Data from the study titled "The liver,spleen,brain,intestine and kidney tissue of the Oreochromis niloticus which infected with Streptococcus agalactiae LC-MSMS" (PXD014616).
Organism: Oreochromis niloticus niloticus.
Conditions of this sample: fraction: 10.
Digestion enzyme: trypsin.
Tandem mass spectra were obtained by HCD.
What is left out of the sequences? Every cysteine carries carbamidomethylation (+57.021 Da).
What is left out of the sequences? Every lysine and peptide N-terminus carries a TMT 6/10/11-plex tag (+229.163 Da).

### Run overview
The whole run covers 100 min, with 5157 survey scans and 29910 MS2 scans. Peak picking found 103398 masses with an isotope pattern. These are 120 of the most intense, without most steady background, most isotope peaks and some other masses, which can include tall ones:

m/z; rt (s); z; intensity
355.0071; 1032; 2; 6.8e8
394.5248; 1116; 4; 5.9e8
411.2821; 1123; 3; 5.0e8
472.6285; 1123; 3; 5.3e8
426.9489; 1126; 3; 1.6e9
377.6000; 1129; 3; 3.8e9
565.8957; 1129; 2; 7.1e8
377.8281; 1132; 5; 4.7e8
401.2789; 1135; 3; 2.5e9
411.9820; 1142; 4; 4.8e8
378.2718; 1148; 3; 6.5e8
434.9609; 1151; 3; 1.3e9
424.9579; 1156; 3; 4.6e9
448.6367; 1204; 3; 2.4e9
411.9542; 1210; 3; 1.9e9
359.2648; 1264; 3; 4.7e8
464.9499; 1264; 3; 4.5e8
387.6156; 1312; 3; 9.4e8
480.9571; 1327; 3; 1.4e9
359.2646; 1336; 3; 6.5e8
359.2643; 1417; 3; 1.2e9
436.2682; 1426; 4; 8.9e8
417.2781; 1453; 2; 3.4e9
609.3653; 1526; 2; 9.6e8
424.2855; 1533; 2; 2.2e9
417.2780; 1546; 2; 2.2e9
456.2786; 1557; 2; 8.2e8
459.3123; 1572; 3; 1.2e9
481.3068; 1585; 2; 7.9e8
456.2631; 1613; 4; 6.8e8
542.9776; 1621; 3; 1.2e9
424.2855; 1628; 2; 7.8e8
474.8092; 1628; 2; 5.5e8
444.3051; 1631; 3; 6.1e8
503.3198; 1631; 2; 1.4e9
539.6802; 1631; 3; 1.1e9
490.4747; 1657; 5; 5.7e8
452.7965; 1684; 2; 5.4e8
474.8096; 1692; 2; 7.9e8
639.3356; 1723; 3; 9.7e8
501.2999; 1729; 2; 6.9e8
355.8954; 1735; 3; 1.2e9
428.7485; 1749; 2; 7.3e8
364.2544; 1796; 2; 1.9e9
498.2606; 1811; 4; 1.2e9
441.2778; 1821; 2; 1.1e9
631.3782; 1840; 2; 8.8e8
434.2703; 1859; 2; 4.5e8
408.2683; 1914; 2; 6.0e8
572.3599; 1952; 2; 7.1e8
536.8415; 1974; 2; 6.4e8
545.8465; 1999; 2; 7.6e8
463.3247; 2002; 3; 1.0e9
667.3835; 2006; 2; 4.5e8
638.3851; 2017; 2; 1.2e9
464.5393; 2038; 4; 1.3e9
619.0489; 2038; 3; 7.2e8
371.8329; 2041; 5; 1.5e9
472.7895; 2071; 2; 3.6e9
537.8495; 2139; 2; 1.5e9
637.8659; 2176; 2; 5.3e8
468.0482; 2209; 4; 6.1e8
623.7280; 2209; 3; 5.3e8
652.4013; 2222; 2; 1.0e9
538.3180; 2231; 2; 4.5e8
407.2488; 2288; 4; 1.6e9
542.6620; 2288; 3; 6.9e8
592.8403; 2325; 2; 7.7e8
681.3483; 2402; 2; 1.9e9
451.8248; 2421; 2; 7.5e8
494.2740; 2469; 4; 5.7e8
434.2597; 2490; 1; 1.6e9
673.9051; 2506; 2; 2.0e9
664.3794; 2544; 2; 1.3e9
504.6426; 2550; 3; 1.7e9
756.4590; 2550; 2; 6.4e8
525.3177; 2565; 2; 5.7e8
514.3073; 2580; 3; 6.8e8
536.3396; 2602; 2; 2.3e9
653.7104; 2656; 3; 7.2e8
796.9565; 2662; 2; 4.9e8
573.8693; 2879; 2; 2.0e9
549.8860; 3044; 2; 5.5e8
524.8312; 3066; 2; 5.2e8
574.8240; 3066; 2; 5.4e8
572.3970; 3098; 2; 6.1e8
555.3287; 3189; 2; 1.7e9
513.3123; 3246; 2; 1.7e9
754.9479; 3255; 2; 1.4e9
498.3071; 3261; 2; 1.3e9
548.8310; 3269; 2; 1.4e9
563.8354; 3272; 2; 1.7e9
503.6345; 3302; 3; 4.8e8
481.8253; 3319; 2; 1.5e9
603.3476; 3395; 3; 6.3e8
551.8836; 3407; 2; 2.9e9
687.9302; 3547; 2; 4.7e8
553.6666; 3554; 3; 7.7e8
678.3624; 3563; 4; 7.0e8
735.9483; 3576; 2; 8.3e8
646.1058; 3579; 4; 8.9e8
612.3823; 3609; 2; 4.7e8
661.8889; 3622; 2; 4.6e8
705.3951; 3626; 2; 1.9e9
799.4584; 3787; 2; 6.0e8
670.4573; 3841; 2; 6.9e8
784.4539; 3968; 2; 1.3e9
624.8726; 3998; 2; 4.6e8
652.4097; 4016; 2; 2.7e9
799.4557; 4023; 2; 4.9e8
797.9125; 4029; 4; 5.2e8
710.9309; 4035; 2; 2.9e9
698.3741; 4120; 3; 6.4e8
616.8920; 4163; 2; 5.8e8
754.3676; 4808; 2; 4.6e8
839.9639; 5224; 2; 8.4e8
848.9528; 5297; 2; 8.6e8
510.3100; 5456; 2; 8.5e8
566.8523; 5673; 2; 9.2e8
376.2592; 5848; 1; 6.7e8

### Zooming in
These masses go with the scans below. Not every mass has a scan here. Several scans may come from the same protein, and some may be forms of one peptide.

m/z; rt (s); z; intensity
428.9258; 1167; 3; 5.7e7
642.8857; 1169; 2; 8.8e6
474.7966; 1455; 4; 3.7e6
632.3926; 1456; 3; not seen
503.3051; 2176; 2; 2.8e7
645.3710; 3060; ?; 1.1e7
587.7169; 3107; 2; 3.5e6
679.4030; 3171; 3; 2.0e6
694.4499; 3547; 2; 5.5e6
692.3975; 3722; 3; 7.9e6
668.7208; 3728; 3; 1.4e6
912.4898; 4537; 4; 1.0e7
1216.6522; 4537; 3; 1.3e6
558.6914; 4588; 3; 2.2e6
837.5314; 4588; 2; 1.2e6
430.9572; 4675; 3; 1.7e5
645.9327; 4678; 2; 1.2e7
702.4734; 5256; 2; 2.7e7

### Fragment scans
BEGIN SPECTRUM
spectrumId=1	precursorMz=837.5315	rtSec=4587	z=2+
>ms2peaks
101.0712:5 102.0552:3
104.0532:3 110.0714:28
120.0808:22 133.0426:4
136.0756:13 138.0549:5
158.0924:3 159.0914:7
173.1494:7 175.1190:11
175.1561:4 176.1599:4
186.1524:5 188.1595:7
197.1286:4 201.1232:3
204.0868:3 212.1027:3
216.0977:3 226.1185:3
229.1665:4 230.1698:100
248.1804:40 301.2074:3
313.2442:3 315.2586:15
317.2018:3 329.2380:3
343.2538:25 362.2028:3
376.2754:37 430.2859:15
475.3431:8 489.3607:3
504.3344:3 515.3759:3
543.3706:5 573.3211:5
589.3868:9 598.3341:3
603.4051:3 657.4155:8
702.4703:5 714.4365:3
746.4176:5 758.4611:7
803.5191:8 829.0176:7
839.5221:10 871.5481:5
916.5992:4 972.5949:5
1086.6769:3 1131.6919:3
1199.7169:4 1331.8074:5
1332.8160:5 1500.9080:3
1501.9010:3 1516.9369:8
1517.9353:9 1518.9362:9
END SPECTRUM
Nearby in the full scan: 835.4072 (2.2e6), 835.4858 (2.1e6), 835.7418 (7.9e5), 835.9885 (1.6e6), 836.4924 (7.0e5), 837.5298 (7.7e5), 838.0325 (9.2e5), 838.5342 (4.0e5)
Peptide matches:
1) ISLNTLTLNVK [very strong, 99%]
Source protein: Flotillin (FLOT1, A0A669BC06)
Peak annotations: 230.1698 [cleaved tag], 315.2586 [a1], 343.2538 [b1], 376.2754 [y1], 430.2859 [b2], 475.3431 [y2], 515.3759 [a3], 543.3706 [b3], 589.3868 [y3], 657.4155 [b4], 702.4703 [y4], 758.4611 [b5], 803.5191 [y5], 829.0176 [parent-NH3²⁺], 871.5481 [b6], 916.5992 [y6], 972.5949 [b7], 1131.6919 [y8], 1199.7169 [b9], 1331.8074 [y10], 1332.8160 [y10 iso1]

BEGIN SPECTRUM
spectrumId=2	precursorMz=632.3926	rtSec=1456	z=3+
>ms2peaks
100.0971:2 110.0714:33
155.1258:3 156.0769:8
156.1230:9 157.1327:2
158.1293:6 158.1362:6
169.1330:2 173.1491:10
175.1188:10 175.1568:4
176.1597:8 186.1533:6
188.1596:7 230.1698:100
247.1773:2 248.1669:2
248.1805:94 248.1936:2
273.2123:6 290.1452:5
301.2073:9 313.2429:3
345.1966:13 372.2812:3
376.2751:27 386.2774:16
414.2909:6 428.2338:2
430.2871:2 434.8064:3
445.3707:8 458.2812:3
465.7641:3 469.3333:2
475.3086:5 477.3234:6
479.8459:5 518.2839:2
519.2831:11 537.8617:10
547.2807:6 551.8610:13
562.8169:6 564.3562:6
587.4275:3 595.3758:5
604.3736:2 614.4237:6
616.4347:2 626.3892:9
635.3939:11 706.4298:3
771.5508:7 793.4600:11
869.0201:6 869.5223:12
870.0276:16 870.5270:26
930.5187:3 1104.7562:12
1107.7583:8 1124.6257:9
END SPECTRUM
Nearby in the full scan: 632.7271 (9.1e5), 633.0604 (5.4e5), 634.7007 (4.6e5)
Peptide matches:
1) ALKPPHSAASTK [very strong, 99%]
Source protein: Kininogen-1 (kng1, I3JNT9)
Peak annotations: 110.0714 [imm H], 230.1698 [cleaved tag], 273.2123 [a1], 301.2073 [b1], 376.2751 [y1], 386.2774 [b3²⁺], 414.2909 [b2], 434.8064 [b4²⁺], 465.7641 [y7²⁺], 477.3234 [y2], 551.8610 [b6²⁺], 562.8169 [y9²⁺], 564.3562 [y3], 595.3758 [b7²⁺], 626.3892 [parent-H2O³⁺], 635.3939 [y4], 706.4298 [y5], 771.5508 [b3], 793.4600 [y6], 930.5187 [y7], 1124.6257 [y9]

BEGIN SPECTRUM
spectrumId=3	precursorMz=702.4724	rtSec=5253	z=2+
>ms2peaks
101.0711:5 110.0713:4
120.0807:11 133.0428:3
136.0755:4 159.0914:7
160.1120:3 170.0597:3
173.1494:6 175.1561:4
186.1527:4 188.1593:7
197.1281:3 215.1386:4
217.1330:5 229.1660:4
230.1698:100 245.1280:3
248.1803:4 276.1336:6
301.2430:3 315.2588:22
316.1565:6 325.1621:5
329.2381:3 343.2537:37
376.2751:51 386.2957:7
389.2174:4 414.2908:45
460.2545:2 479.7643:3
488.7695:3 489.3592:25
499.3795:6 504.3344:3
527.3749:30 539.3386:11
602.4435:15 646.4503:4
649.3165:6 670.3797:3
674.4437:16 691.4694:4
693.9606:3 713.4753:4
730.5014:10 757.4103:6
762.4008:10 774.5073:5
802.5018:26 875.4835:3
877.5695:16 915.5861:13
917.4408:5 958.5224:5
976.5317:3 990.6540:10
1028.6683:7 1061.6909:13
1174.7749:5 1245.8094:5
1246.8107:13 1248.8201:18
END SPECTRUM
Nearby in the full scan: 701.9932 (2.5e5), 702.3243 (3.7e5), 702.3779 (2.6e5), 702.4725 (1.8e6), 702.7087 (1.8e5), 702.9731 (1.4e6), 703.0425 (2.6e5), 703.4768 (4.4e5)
Peptide matches:
1) LALFQILK [very strong, 99%]
Source protein: Kininogen-1 (kng1, I3JNT9)
Peak annotations: 101.0711 [imm Q], 120.0807 [imm F], 230.1698 [cleaved tag], 276.1336 [internal-FQ], 315.2588 [a1], 343.2537 [b1], 376.2751 [y1], 386.2957 [a2], 389.2174 [internal-LFQ], 414.2908 [b2], 460.2545 [internal-ALFQ], 489.3592 [y2], 499.3795 [a3], 527.3749 [b3], 602.4435 [y3], 646.4503 [a4], 674.4437 [b4], 693.9606 [parent-NH3²⁺], 713.4753 [y4-NH3], 730.5014 [y4], 774.5073 [a5], 802.5018 [b5], 877.5695 [y5], 915.5861 [b6], 990.6540 [y6], 1028.6683 [b7], 1061.6909 [y7]

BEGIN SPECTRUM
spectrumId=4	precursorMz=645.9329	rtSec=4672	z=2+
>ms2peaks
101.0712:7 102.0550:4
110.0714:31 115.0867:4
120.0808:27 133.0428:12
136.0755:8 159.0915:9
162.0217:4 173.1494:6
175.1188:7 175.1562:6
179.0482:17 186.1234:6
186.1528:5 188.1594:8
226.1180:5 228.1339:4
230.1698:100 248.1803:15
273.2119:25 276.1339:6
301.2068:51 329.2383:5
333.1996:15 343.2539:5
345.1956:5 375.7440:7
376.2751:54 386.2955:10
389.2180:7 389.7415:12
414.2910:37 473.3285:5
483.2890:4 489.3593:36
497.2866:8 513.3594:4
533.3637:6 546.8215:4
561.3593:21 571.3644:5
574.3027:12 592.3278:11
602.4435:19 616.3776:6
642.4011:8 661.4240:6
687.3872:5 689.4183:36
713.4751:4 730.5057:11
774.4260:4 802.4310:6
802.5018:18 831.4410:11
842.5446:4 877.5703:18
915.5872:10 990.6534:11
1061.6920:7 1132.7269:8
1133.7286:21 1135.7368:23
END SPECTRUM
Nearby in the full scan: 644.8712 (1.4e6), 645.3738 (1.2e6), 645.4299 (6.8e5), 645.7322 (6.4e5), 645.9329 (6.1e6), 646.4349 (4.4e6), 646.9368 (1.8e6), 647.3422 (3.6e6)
Compared with scan 3, this peptide measures about 113.08 Da lighter. Shared peaks include that scan's y1, y2, y3, y4, y5 and y6. Moved by the same mass: that scan's b2 to 301.2068 (b1 here), b3 to 414.2910 (b2 here), b4 to 561.3593 (b3 here), b5 to 689.4183 (b4 here), b6 to 802.5018 (b5 here).
Peptide matches:
1) ALFQILK [strong, 95%]
Source protein: Kininogen-1 (kng1, I3JNT9)
Peak annotations: 101.0712 [imm Q], 120.0808 [imm F], 230.1698 [cleaved tag], 273.2119 [a1], 276.1339 [internal-FQ], 301.2068 [b1], 376.2751 [y1], 386.2955 [a2], 389.2180 [internal-LFQ], 414.2910 [b2], 489.3593 [y2], 533.3637 [a3], 561.3593 [b3], 602.4435 [y3], 661.4240 [a4], 689.4183 [b4], 713.4751 [y4-NH3], 730.5057 [y4], 802.5018 [b5], 877.5703 [y5], 915.5872 [b6], 990.6534 [y6]

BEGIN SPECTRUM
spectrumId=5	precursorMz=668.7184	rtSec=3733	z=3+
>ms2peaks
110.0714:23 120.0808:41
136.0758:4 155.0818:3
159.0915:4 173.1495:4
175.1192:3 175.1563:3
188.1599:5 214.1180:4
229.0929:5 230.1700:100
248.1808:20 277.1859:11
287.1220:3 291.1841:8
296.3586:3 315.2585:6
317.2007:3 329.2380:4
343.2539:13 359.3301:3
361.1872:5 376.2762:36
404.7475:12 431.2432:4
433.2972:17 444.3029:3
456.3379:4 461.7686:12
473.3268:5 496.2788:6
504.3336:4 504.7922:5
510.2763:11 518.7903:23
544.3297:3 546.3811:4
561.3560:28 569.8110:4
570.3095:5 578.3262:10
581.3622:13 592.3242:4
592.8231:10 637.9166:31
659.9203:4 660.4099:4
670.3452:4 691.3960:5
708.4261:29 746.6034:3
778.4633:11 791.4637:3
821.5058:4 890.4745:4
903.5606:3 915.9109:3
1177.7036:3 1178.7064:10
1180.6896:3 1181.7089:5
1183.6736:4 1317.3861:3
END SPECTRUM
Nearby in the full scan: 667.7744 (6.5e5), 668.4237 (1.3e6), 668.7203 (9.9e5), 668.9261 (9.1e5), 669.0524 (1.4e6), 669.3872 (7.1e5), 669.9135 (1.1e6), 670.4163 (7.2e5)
Peptide matches:
1) ITHLNNNFLFGQK [very strong, 99%]
Source protein: Heterogeneous nuclear ribonucleoprotein L (HNRNPL, A0A669BZE7)
Peak annotations: 110.0714 [imm H], 120.0808 [imm F], 229.0929 [internal-NN], 230.1700 [cleaved tag], 291.1841 [b3²⁺], 315.2585 [a1], 343.2539 [b1], 376.2762 [y1], 404.7475 [b5²⁺], 444.3029 [b2], 461.7686 [b6²⁺], 504.3336 [y2], 510.2763 [b7-NH3²⁺], 518.7903 [b7²⁺], 544.3297 [y3-NH3], 561.3560 [y3], 581.3622 [b3], 592.3242 [b8²⁺], 691.3960 [y4-NH3], 708.4261 [y4], 791.4637 [b5-NH3], 821.5058 [y5]

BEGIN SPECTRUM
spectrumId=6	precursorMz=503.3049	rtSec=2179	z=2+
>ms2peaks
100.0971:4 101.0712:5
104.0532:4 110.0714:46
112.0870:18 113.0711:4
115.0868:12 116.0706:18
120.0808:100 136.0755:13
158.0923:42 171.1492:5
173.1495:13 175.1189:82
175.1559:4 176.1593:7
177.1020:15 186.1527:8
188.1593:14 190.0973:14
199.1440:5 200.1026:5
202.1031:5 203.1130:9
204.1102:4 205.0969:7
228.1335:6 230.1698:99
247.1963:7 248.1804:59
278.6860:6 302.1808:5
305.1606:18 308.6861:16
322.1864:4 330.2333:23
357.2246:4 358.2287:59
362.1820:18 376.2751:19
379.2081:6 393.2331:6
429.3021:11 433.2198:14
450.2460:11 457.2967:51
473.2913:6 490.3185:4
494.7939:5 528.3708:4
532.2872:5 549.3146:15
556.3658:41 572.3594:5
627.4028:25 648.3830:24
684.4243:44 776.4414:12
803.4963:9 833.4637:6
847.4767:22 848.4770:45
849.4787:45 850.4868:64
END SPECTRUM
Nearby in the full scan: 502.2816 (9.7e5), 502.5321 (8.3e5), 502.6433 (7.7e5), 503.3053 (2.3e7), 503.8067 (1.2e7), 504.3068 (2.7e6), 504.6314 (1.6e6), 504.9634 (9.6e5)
Peptide matches:
1) QVVAGFR [very strong, 99%]
Source protein: Kininogen-1 (kng1, I3JNT9)
Peak annotations: 101.0712 [imm Q], 112.0870 [imm R-NH3], 120.0808 [imm F], 158.0923 [y1-NH3], 171.1492 [internal-VV-CO], 175.1189 [y1], 177.1020 [internal-GF-CO], 199.1440 [internal-VV], 205.0969 [internal-GF], 228.1335 [internal-VAG], 230.1698 [cleaved tag], 305.1606 [y2-NH3], 322.1864 [y2], 330.2333 [a1], 358.2287 [b1], 362.1820 [y3-NH3], 379.2081 [y3], 429.3021 [a2], 433.2198 [y4-NH3], 450.2460 [y4], 457.2967 [b2], 494.7939 [parent-NH3²⁺], 528.3708 [a3], 532.2872 [y5-NH3], 549.3146 [y5], 556.3658 [b3], 627.4028 [b4], 648.3830 [y6], 684.4243 [b5]

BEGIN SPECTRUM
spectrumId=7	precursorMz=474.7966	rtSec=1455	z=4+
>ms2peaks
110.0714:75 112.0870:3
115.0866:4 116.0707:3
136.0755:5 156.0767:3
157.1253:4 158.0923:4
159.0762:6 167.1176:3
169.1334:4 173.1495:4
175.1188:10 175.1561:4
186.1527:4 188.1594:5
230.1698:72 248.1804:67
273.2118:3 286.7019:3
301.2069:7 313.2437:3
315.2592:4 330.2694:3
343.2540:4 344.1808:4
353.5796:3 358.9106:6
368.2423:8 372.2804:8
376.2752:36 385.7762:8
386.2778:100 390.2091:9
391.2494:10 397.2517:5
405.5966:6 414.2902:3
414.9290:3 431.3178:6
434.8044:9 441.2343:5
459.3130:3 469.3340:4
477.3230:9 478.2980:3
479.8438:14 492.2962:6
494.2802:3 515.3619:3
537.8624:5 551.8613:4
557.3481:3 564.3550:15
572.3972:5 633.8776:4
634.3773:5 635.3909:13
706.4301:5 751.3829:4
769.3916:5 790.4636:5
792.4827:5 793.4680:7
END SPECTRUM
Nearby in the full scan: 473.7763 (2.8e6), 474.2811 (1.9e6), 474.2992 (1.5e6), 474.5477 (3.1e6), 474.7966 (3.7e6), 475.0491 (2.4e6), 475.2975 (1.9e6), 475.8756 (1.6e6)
Peptide matches:
1) ALKPPHSAASTK isolated at M+1 [very strong, 99%]
Source protein: Kininogen-1 (kng1, I3JNT9)
Peak annotations: 110.0714 [imm H], 159.0762 [internal-SA], 230.1698 [cleaved tag], 273.2118 [a1], 301.2069 [b1], 368.2423 [b6³⁺], 376.2752 [y1], 386.2778 [b3²⁺], 397.2517 [b7³⁺], 414.2902 [b2], 434.8044 [b4²⁺], 459.3130 [y2-H2O], 477.3230 [y2], 551.8613 [b6²⁺], 564.3550 [y3], 635.3909 [y4], 706.4301 [y5], 793.4680 [y6]

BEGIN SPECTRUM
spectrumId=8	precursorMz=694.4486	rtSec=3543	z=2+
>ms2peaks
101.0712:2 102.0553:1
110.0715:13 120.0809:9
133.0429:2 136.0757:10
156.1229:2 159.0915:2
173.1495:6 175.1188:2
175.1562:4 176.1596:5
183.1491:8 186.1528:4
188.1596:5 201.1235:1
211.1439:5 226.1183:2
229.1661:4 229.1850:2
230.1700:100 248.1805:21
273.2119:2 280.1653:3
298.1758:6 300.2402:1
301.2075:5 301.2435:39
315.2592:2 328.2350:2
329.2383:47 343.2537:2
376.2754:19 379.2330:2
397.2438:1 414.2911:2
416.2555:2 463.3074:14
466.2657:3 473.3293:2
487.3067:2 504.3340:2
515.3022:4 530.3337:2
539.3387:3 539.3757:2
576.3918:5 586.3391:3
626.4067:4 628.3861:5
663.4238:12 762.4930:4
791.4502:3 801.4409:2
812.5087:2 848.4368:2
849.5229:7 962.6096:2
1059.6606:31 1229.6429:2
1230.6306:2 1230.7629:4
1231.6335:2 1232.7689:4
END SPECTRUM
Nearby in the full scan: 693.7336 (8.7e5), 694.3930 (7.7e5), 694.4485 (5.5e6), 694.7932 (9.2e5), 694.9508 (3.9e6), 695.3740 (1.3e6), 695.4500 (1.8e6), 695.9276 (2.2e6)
Peptide matches:
1) VPLSVSISK [very strong, 99%]
Source protein: Kininogen-1 (kng1, I3JNT9)
Peak annotations: 183.1491 [internal-PL-CO], 201.1235 [internal-LS], 211.1439 [internal-PL], 230.1700 [cleaved tag], 280.1653 [internal-PLS-H2O], 298.1758 [internal-PLS], 301.2435 [a1], 329.2383 [b1], 376.2754 [y1], 397.2438 [internal-PLSV], 416.2555 [y6-H2O²⁺], 463.3074 [y2], 530.3337 [y8²⁺], 539.3757 [b3], 576.3918 [y3], 626.4067 [b4], 663.4238 [y4], 762.4930 [y5], 812.5087 [b6], 849.5229 [y6], 962.6096 [y7], 1059.6606 [y8]

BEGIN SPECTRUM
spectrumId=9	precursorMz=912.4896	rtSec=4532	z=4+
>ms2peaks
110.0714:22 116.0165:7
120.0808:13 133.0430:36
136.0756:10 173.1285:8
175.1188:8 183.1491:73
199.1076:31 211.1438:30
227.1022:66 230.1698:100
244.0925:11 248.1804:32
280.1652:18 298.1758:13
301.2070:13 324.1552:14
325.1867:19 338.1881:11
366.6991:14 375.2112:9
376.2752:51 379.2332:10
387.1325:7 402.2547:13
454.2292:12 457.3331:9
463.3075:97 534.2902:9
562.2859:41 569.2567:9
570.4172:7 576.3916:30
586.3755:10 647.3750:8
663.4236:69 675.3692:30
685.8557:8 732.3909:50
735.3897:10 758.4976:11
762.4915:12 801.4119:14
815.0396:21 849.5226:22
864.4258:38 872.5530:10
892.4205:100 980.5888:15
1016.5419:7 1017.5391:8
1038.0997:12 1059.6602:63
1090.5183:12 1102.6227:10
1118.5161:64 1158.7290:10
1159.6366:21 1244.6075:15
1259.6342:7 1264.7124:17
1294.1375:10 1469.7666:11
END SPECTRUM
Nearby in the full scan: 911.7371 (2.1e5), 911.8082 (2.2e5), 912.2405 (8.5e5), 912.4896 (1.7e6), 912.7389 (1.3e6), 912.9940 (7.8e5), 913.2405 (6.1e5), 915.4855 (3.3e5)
Peptide matches:
1) ATCLGCPEPINEDSEDLKVPLSVSISK isolated at M+1 [very strong, 99%]
Source protein: Kininogen-1 (kng1, I3JNT9)
Peak annotations: 133.0430 [imm C(cam)], 183.1491 [internal-PI-CO], 199.1076 [internal-PE-CO], 211.1438 [internal-PI], 227.1022 [internal-PE], 230.1698 [cleaved tag], 244.0925 [internal-NE], 280.1652 [internal-PLS-H2O], 298.1758 [internal-PLS], 301.2070 [b1], 324.1552 [internal-PEP], 325.1867 [internal-PIN], 376.2752 [y1], 387.1325 [internal-CPE], 402.2547 [b2], 454.2292 [internal-EPIN], 457.3331 [internal-KV], 463.3075 [y2], 534.2902 [a3], 562.2859 [b3], 569.2567 [internal-PINED], 570.4172 [internal-LKV], 576.3916 [y3], 586.3755 [internal-DLK], 647.3750 [a4], 663.4236 [y4], 675.3692 [b4], 732.3909 [b5], 758.4976 [y10²⁺], 762.4915 [y5], 815.0396 [y11²⁺], 849.5226 [y6], 864.4258 [a6], 872.5530 [y12²⁺], 892.4205 [b6], 980.5888 [y14²⁺], 1038.0997 [y15²⁺], 1059.6602 [y8], 1090.5183 [a8], 1102.6227 [y16²⁺], 1118.5161 [b8], 1158.7290 [y9], 1159.6366 [y17²⁺], 1244.6075 [b18²⁺], 1264.7124 [y19²⁺], 1294.1375 [b19²⁺]

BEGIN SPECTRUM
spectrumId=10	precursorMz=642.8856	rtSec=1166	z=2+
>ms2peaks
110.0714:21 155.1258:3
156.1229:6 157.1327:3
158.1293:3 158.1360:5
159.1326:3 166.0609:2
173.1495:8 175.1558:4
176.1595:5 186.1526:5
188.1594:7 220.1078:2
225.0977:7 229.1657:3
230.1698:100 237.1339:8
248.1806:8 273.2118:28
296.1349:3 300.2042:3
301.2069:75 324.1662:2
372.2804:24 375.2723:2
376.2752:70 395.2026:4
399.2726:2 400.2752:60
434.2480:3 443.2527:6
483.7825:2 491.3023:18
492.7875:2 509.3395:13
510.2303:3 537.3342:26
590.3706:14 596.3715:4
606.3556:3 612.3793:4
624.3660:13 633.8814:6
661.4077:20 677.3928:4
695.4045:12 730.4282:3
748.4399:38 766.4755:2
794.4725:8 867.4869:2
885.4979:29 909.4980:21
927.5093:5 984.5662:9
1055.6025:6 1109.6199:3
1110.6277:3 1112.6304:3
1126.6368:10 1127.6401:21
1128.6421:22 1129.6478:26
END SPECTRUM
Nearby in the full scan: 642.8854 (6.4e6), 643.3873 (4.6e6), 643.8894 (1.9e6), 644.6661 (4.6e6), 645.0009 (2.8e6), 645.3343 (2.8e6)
Peptide matches:
1) AVHSAVDK [very strong, 99%]
Source protein: Kininogen-1 (kng1, I3JNT9)
Peak annotations: 110.0714 [imm H], 225.0977 [internal-HS], 230.1698 [cleaved tag], 237.1339 [internal-VH], 273.2118 [a1], 296.1349 [internal-HSA], 301.2069 [b1], 324.1662 [internal-VHS], 372.2804 [a2], 376.2752 [y1], 395.2026 [internal-VHSA], 400.2752 [b2], 434.2480 [y6-H2O²⁺], 443.2527 [y6²⁺], 483.7825 [y7-H2O²⁺], 491.3023 [y2], 492.7875 [y7²⁺], 509.3395 [a3], 537.3342 [b3], 590.3706 [y3], 596.3715 [a4], 606.3556 [b4-H2O], 624.3660 [b4], 633.8814 [parent-H2O²⁺], 661.4077 [y4], 677.3928 [b5-H2O], 695.4045 [b5], 730.4282 [y5-H2O], 748.4399 [y5], 766.4755 [a6], 794.4725 [b6], 867.4869 [y6-H2O], 885.4979 [y6], 909.4980 [b7], 984.5662 [y7]

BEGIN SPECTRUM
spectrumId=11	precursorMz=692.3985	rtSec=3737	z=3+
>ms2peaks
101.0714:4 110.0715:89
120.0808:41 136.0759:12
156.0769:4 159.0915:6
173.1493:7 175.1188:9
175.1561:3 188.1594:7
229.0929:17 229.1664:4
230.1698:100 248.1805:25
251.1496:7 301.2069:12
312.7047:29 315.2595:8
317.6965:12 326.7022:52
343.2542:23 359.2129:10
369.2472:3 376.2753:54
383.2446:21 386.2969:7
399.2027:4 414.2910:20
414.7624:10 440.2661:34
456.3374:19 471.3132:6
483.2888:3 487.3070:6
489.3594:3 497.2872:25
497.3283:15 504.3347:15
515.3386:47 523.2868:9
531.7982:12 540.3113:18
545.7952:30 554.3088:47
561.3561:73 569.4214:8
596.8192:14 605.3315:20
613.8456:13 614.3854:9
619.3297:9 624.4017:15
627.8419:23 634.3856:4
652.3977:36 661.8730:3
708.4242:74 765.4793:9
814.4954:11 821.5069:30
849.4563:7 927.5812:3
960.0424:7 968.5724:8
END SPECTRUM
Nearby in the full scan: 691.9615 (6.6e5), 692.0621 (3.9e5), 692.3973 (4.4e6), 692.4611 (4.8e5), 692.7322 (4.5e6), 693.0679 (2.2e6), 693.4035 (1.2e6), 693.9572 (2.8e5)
Relative to scan 5, the neutral mass is about 71.04 Da heavier. Recurring here: that scan's y1, y2, y3, y4 and y5. Moved by the same mass, divided by the ion's charge: scan 5's b1 to 414.2910 (b2 here), b2 to 515.3386 (b3 here), b3 to 652.3977 (b4 here), b3²⁺ to 326.7022 (b4²⁺ here), b5²⁺ to 440.2661 (b6²⁺ here).
Peptide matches:
1) AITHLNNNFLFGQK [very strong, 99%]
Source protein: Heterogeneous nuclear ribonucleoprotein L (HNRNPL, A0A669BZE7)
Peak annotations: 101.0714 [imm Q], 110.0715 [imm H], 120.0808 [imm F], 229.0929 [internal-NN], 230.1698 [cleaved tag], 251.1496 [internal-HL], 301.2069 [b1], 317.6965 [b4-H2O²⁺], 326.7022 [b4²⁺], 376.2753 [y1], 383.2446 [b5²⁺], 386.2969 [a2], 414.2910 [b2], 440.2661 [b6²⁺], 487.3070 [y2-NH3], 497.2872 [b7²⁺], 497.3283 [b3-H2O], 504.3347 [y2], 515.3386 [b3], 545.7952 [b8-NH3²⁺], 554.3088 [b8²⁺], 561.3561 [y3], 619.3297 [b9-NH3²⁺], 624.4017 [a4], 627.8419 [b9²⁺], 634.3856 [b4-H2O], 652.3977 [b4], 708.4242 [y4], 765.4793 [b5], 821.5069 [y5], 968.5724 [y6]

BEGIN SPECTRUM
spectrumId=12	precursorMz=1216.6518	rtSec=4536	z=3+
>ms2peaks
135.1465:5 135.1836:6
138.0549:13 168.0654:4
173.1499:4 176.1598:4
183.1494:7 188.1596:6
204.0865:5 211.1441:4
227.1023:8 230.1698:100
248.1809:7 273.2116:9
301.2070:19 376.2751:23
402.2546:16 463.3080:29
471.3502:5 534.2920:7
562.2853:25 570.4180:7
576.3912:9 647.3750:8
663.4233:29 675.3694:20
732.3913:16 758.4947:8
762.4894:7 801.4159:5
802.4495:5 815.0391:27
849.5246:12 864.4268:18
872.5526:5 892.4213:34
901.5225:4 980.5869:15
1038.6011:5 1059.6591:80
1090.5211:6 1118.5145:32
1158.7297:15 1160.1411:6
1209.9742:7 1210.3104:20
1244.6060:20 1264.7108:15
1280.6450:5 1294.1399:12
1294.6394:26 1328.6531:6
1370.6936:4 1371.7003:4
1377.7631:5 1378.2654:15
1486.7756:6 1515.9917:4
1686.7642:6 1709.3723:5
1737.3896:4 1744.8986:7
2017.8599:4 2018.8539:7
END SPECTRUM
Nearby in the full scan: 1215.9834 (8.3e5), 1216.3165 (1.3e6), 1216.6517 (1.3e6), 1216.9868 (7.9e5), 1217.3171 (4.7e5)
Peptide matches:
1) ATCLGCPEPINEDSEDLKVPLSVSISK isolated at M+2 [very strong, 99%]
Source protein: Kininogen-1 (kng1, I3JNT9)
Peak annotations: 183.1494 [internal-PI-CO], 211.1441 [internal-PI], 227.1023 [internal-PE], 230.1698 [cleaved tag], 273.2116 [a1], 301.2070 [b1], 376.2751 [y1], 402.2546 [b2], 463.3080 [y2], 471.3502 [internal-LK], 534.2920 [a3], 562.2853 [b3], 570.4180 [internal-LKV], 576.3912 [y3], 647.3750 [a4], 663.4233 [y4], 675.3694 [b4], 732.3913 [b5], 758.4947 [y10²⁺], 762.4894 [y5], 815.0391 [y11²⁺], 849.5246 [y6], 864.4268 [a6], 872.5526 [y12²⁺], 892.4213 [b6], 980.5869 [y14²⁺], 1059.6591 [y8], 1090.5211 [a8], 1118.5145 [b8], 1158.7297 [y9], 1209.9742 [parent-H2O³⁺], 1210.3104 [parent-NH3³⁺], 1244.6060 [b18²⁺], 1264.7108 [y19²⁺], 1294.1399 [b19²⁺], 1294.6394 [b19²⁺ iso1], 1328.6531 [b10], 1377.7631 [y21²⁺], 1378.2654 [y21²⁺ iso1], 1515.9917 [y10], 1686.7642 [b13], 2017.8599 [b16], 2018.8539 [b16 iso1]

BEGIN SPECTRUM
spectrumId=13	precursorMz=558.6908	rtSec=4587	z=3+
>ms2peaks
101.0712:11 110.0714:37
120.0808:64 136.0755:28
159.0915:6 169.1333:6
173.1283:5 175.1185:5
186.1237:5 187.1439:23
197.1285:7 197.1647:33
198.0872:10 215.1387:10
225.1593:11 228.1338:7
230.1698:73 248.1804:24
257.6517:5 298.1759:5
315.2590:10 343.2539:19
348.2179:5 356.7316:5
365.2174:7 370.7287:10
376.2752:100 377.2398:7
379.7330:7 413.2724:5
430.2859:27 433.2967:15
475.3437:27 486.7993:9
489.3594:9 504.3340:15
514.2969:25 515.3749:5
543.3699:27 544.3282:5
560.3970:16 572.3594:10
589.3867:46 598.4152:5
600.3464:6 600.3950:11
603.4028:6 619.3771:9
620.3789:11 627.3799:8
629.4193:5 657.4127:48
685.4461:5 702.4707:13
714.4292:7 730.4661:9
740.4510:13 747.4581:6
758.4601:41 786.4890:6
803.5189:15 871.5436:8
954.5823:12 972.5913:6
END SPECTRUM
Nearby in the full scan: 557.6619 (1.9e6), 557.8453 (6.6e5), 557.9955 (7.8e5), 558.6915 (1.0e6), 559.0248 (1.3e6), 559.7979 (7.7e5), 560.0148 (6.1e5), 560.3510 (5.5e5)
The same neutral mass as scan 1, in a different charge state and at about the same time. Shared peaks include that scan's b5, b6, b7, y1, y2, y3, y4 and y5.
Peptide matches:
1) ISLNTLTLNVK [very strong, 99%]
Source protein: Flotillin (FLOT1, A0A669BC06)
Peak annotations: 187.1439 [internal-TL-CO], 197.1285 [internal-TL-H2O], 215.1387 [internal-TL], 228.1338 [internal-LN], 230.1698 [cleaved tag], 315.2590 [a1], 343.2539 [b1], 376.2752 [y1], 430.2859 [b2], 475.3437 [y2], 515.3749 [a3], 543.3699 [b3], 572.3594 [y3-NH3], 589.3867 [y3], 629.4193 [a4], 657.4127 [b4], 685.4461 [y4-NH3], 702.4707 [y4], 730.4661 [a5], 740.4510 [b5-H2O], 758.4601 [b5], 786.4890 [y5-NH3], 803.5189 [y5], 871.5436 [b6], 954.5823 [b7-H2O], 972.5913 [b7]

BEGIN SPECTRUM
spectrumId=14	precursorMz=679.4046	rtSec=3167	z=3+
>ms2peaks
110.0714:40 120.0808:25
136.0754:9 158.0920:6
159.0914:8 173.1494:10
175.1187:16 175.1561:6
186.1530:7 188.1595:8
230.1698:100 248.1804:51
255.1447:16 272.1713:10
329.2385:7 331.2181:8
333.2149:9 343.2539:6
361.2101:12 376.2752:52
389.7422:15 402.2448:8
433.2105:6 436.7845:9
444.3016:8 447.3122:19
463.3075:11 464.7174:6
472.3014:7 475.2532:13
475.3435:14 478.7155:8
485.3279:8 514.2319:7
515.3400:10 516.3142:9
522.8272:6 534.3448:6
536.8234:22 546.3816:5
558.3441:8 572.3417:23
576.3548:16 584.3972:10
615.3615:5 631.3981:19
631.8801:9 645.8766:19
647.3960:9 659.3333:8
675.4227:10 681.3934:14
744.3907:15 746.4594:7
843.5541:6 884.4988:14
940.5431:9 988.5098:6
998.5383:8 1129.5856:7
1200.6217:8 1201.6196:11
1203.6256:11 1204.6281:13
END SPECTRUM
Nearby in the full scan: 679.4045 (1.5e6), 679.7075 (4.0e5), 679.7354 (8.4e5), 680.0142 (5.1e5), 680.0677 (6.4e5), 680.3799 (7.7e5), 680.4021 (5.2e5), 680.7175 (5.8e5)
Peptide matches:
1) VKGEAEAFAVEAK [very strong, 99%]
Source protein: Flotillin (FLOT1, A0A669BC06)
Peak annotations: 120.0808 [imm F], 230.1698 [cleaved tag], 329.2385 [b1], 376.2752 [y1], 436.7845 [b4²⁺], 447.3122 [y2], 472.3014 [b5²⁺], 536.8234 [b6²⁺], 558.3441 [y3-H2O], 572.3417 [b7²⁺], 576.3548 [y3], 645.8766 [b8²⁺], 675.4227 [y4], 681.3934 [b9²⁺], 746.4594 [y5]
Probable co-eluting peptide: MNPTAPFVPR, 2+, precursor 679.87. Ions: 175.1187 [y1], 272.1713 [y2], 475.2532 [b2], 615.3615 [y5], 744.3907 [b5], 884.4988 [y8], 988.5098 [b7], 998.5383 [y9]

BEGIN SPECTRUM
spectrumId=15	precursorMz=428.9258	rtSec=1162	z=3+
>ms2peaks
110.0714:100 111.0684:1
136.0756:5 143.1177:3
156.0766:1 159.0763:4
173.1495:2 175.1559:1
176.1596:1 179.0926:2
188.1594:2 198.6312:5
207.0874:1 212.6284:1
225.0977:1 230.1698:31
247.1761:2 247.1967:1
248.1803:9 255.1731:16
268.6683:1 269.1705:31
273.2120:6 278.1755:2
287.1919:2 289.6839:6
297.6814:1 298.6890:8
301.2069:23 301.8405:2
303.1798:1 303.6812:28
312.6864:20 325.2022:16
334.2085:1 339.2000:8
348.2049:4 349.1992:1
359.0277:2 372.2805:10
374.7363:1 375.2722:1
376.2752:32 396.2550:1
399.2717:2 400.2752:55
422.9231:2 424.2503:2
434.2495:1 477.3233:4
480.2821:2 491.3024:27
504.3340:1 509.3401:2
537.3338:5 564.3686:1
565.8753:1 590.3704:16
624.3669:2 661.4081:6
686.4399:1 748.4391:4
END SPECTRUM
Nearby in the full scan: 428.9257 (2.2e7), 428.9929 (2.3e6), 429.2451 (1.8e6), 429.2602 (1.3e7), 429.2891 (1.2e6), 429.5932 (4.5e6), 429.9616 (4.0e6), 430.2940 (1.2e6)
The same neutral mass as scan 10, in a different charge state and at about the same time. Recurring here: that scan's b2, b3, b4, y1, y2, y3, y4 and y5.
Peptide matches:
1) AVHSAVDK [very strong, 99%]
Source protein: Kininogen-1 (kng1, I3JNT9)
Peak annotations: 110.0714 [imm H], 159.0763 [internal-SA], 207.0874 [internal-HS-H2O], 225.0977 [internal-HS], 230.1698 [cleaved tag], 269.1705 [b3²⁺], 273.2120 [a1], 301.2069 [b1], 303.6812 [b4-H2O²⁺], 312.6864 [b4²⁺], 339.2000 [b5-H2O²⁺], 348.2049 [b5²⁺], 372.2805 [a2], 376.2752 [y1], 400.2752 [b2], 422.9231 [parent-H2O³⁺], 434.2495 [y6-H2O²⁺], 491.3024 [y2], 509.3401 [a3], 537.3338 [b3], 590.3704 [y3], 624.3669 [b4], 661.4081 [y4], 748.4391 [y5]

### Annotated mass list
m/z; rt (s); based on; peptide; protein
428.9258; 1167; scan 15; AVHSAVDK; kng1
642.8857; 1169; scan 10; AVHSAVDK; kng1
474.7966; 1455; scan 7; ALKPPHSAASTK isolated at M+1; kng1
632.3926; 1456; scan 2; ALKPPHSAASTK; kng1
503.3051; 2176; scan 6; QVVAGFR; kng1
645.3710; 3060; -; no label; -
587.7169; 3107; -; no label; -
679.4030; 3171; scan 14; VKGEAEAFAVEAK; FLOT1
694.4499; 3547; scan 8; VPLSVSISK; kng1
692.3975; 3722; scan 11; AITHLNNNFLFGQK; HNRNPL
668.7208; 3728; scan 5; ITHLNNNFLFGQK; HNRNPL
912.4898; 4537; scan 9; ATCLGCPEPINEDSEDLKVPLSVSISK isolated at M+1; kng1
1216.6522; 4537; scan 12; ATCLGCPEPINEDSEDLKVPLSVSISK isolated at M+2; kng1
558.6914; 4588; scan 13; ISLNTLTLNVK; FLOT1
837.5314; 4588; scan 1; ISLNTLTLNVK; FLOT1
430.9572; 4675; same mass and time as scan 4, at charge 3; ALFQILK; kng1
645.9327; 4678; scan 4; ALFQILK; kng1
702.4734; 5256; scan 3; LALFQILK; kng1

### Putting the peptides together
- Scans 1, 13 and 14: 2 peptides of Flotillin (FLOT1, A0A669BC06). These scans cover residues 42-52 and 319-331 of its 438 residues.
- Scans 2, 3, 4, 6, 7, 8, 9, 10, 12 and 15: 7 peptides of Kininogen-1 (kng1, I3JNT9). These scans cover residues 45-52, 63-70, 146-172, 194-200 and 337-348 of its 368 residues.
- Scans 5 and 11: 2 peptides of Heterogeneous nuclear ribonucleoprotein L (HNRNPL, A0A669BZE7). These scans cover residues 388-401 of its 547 residues.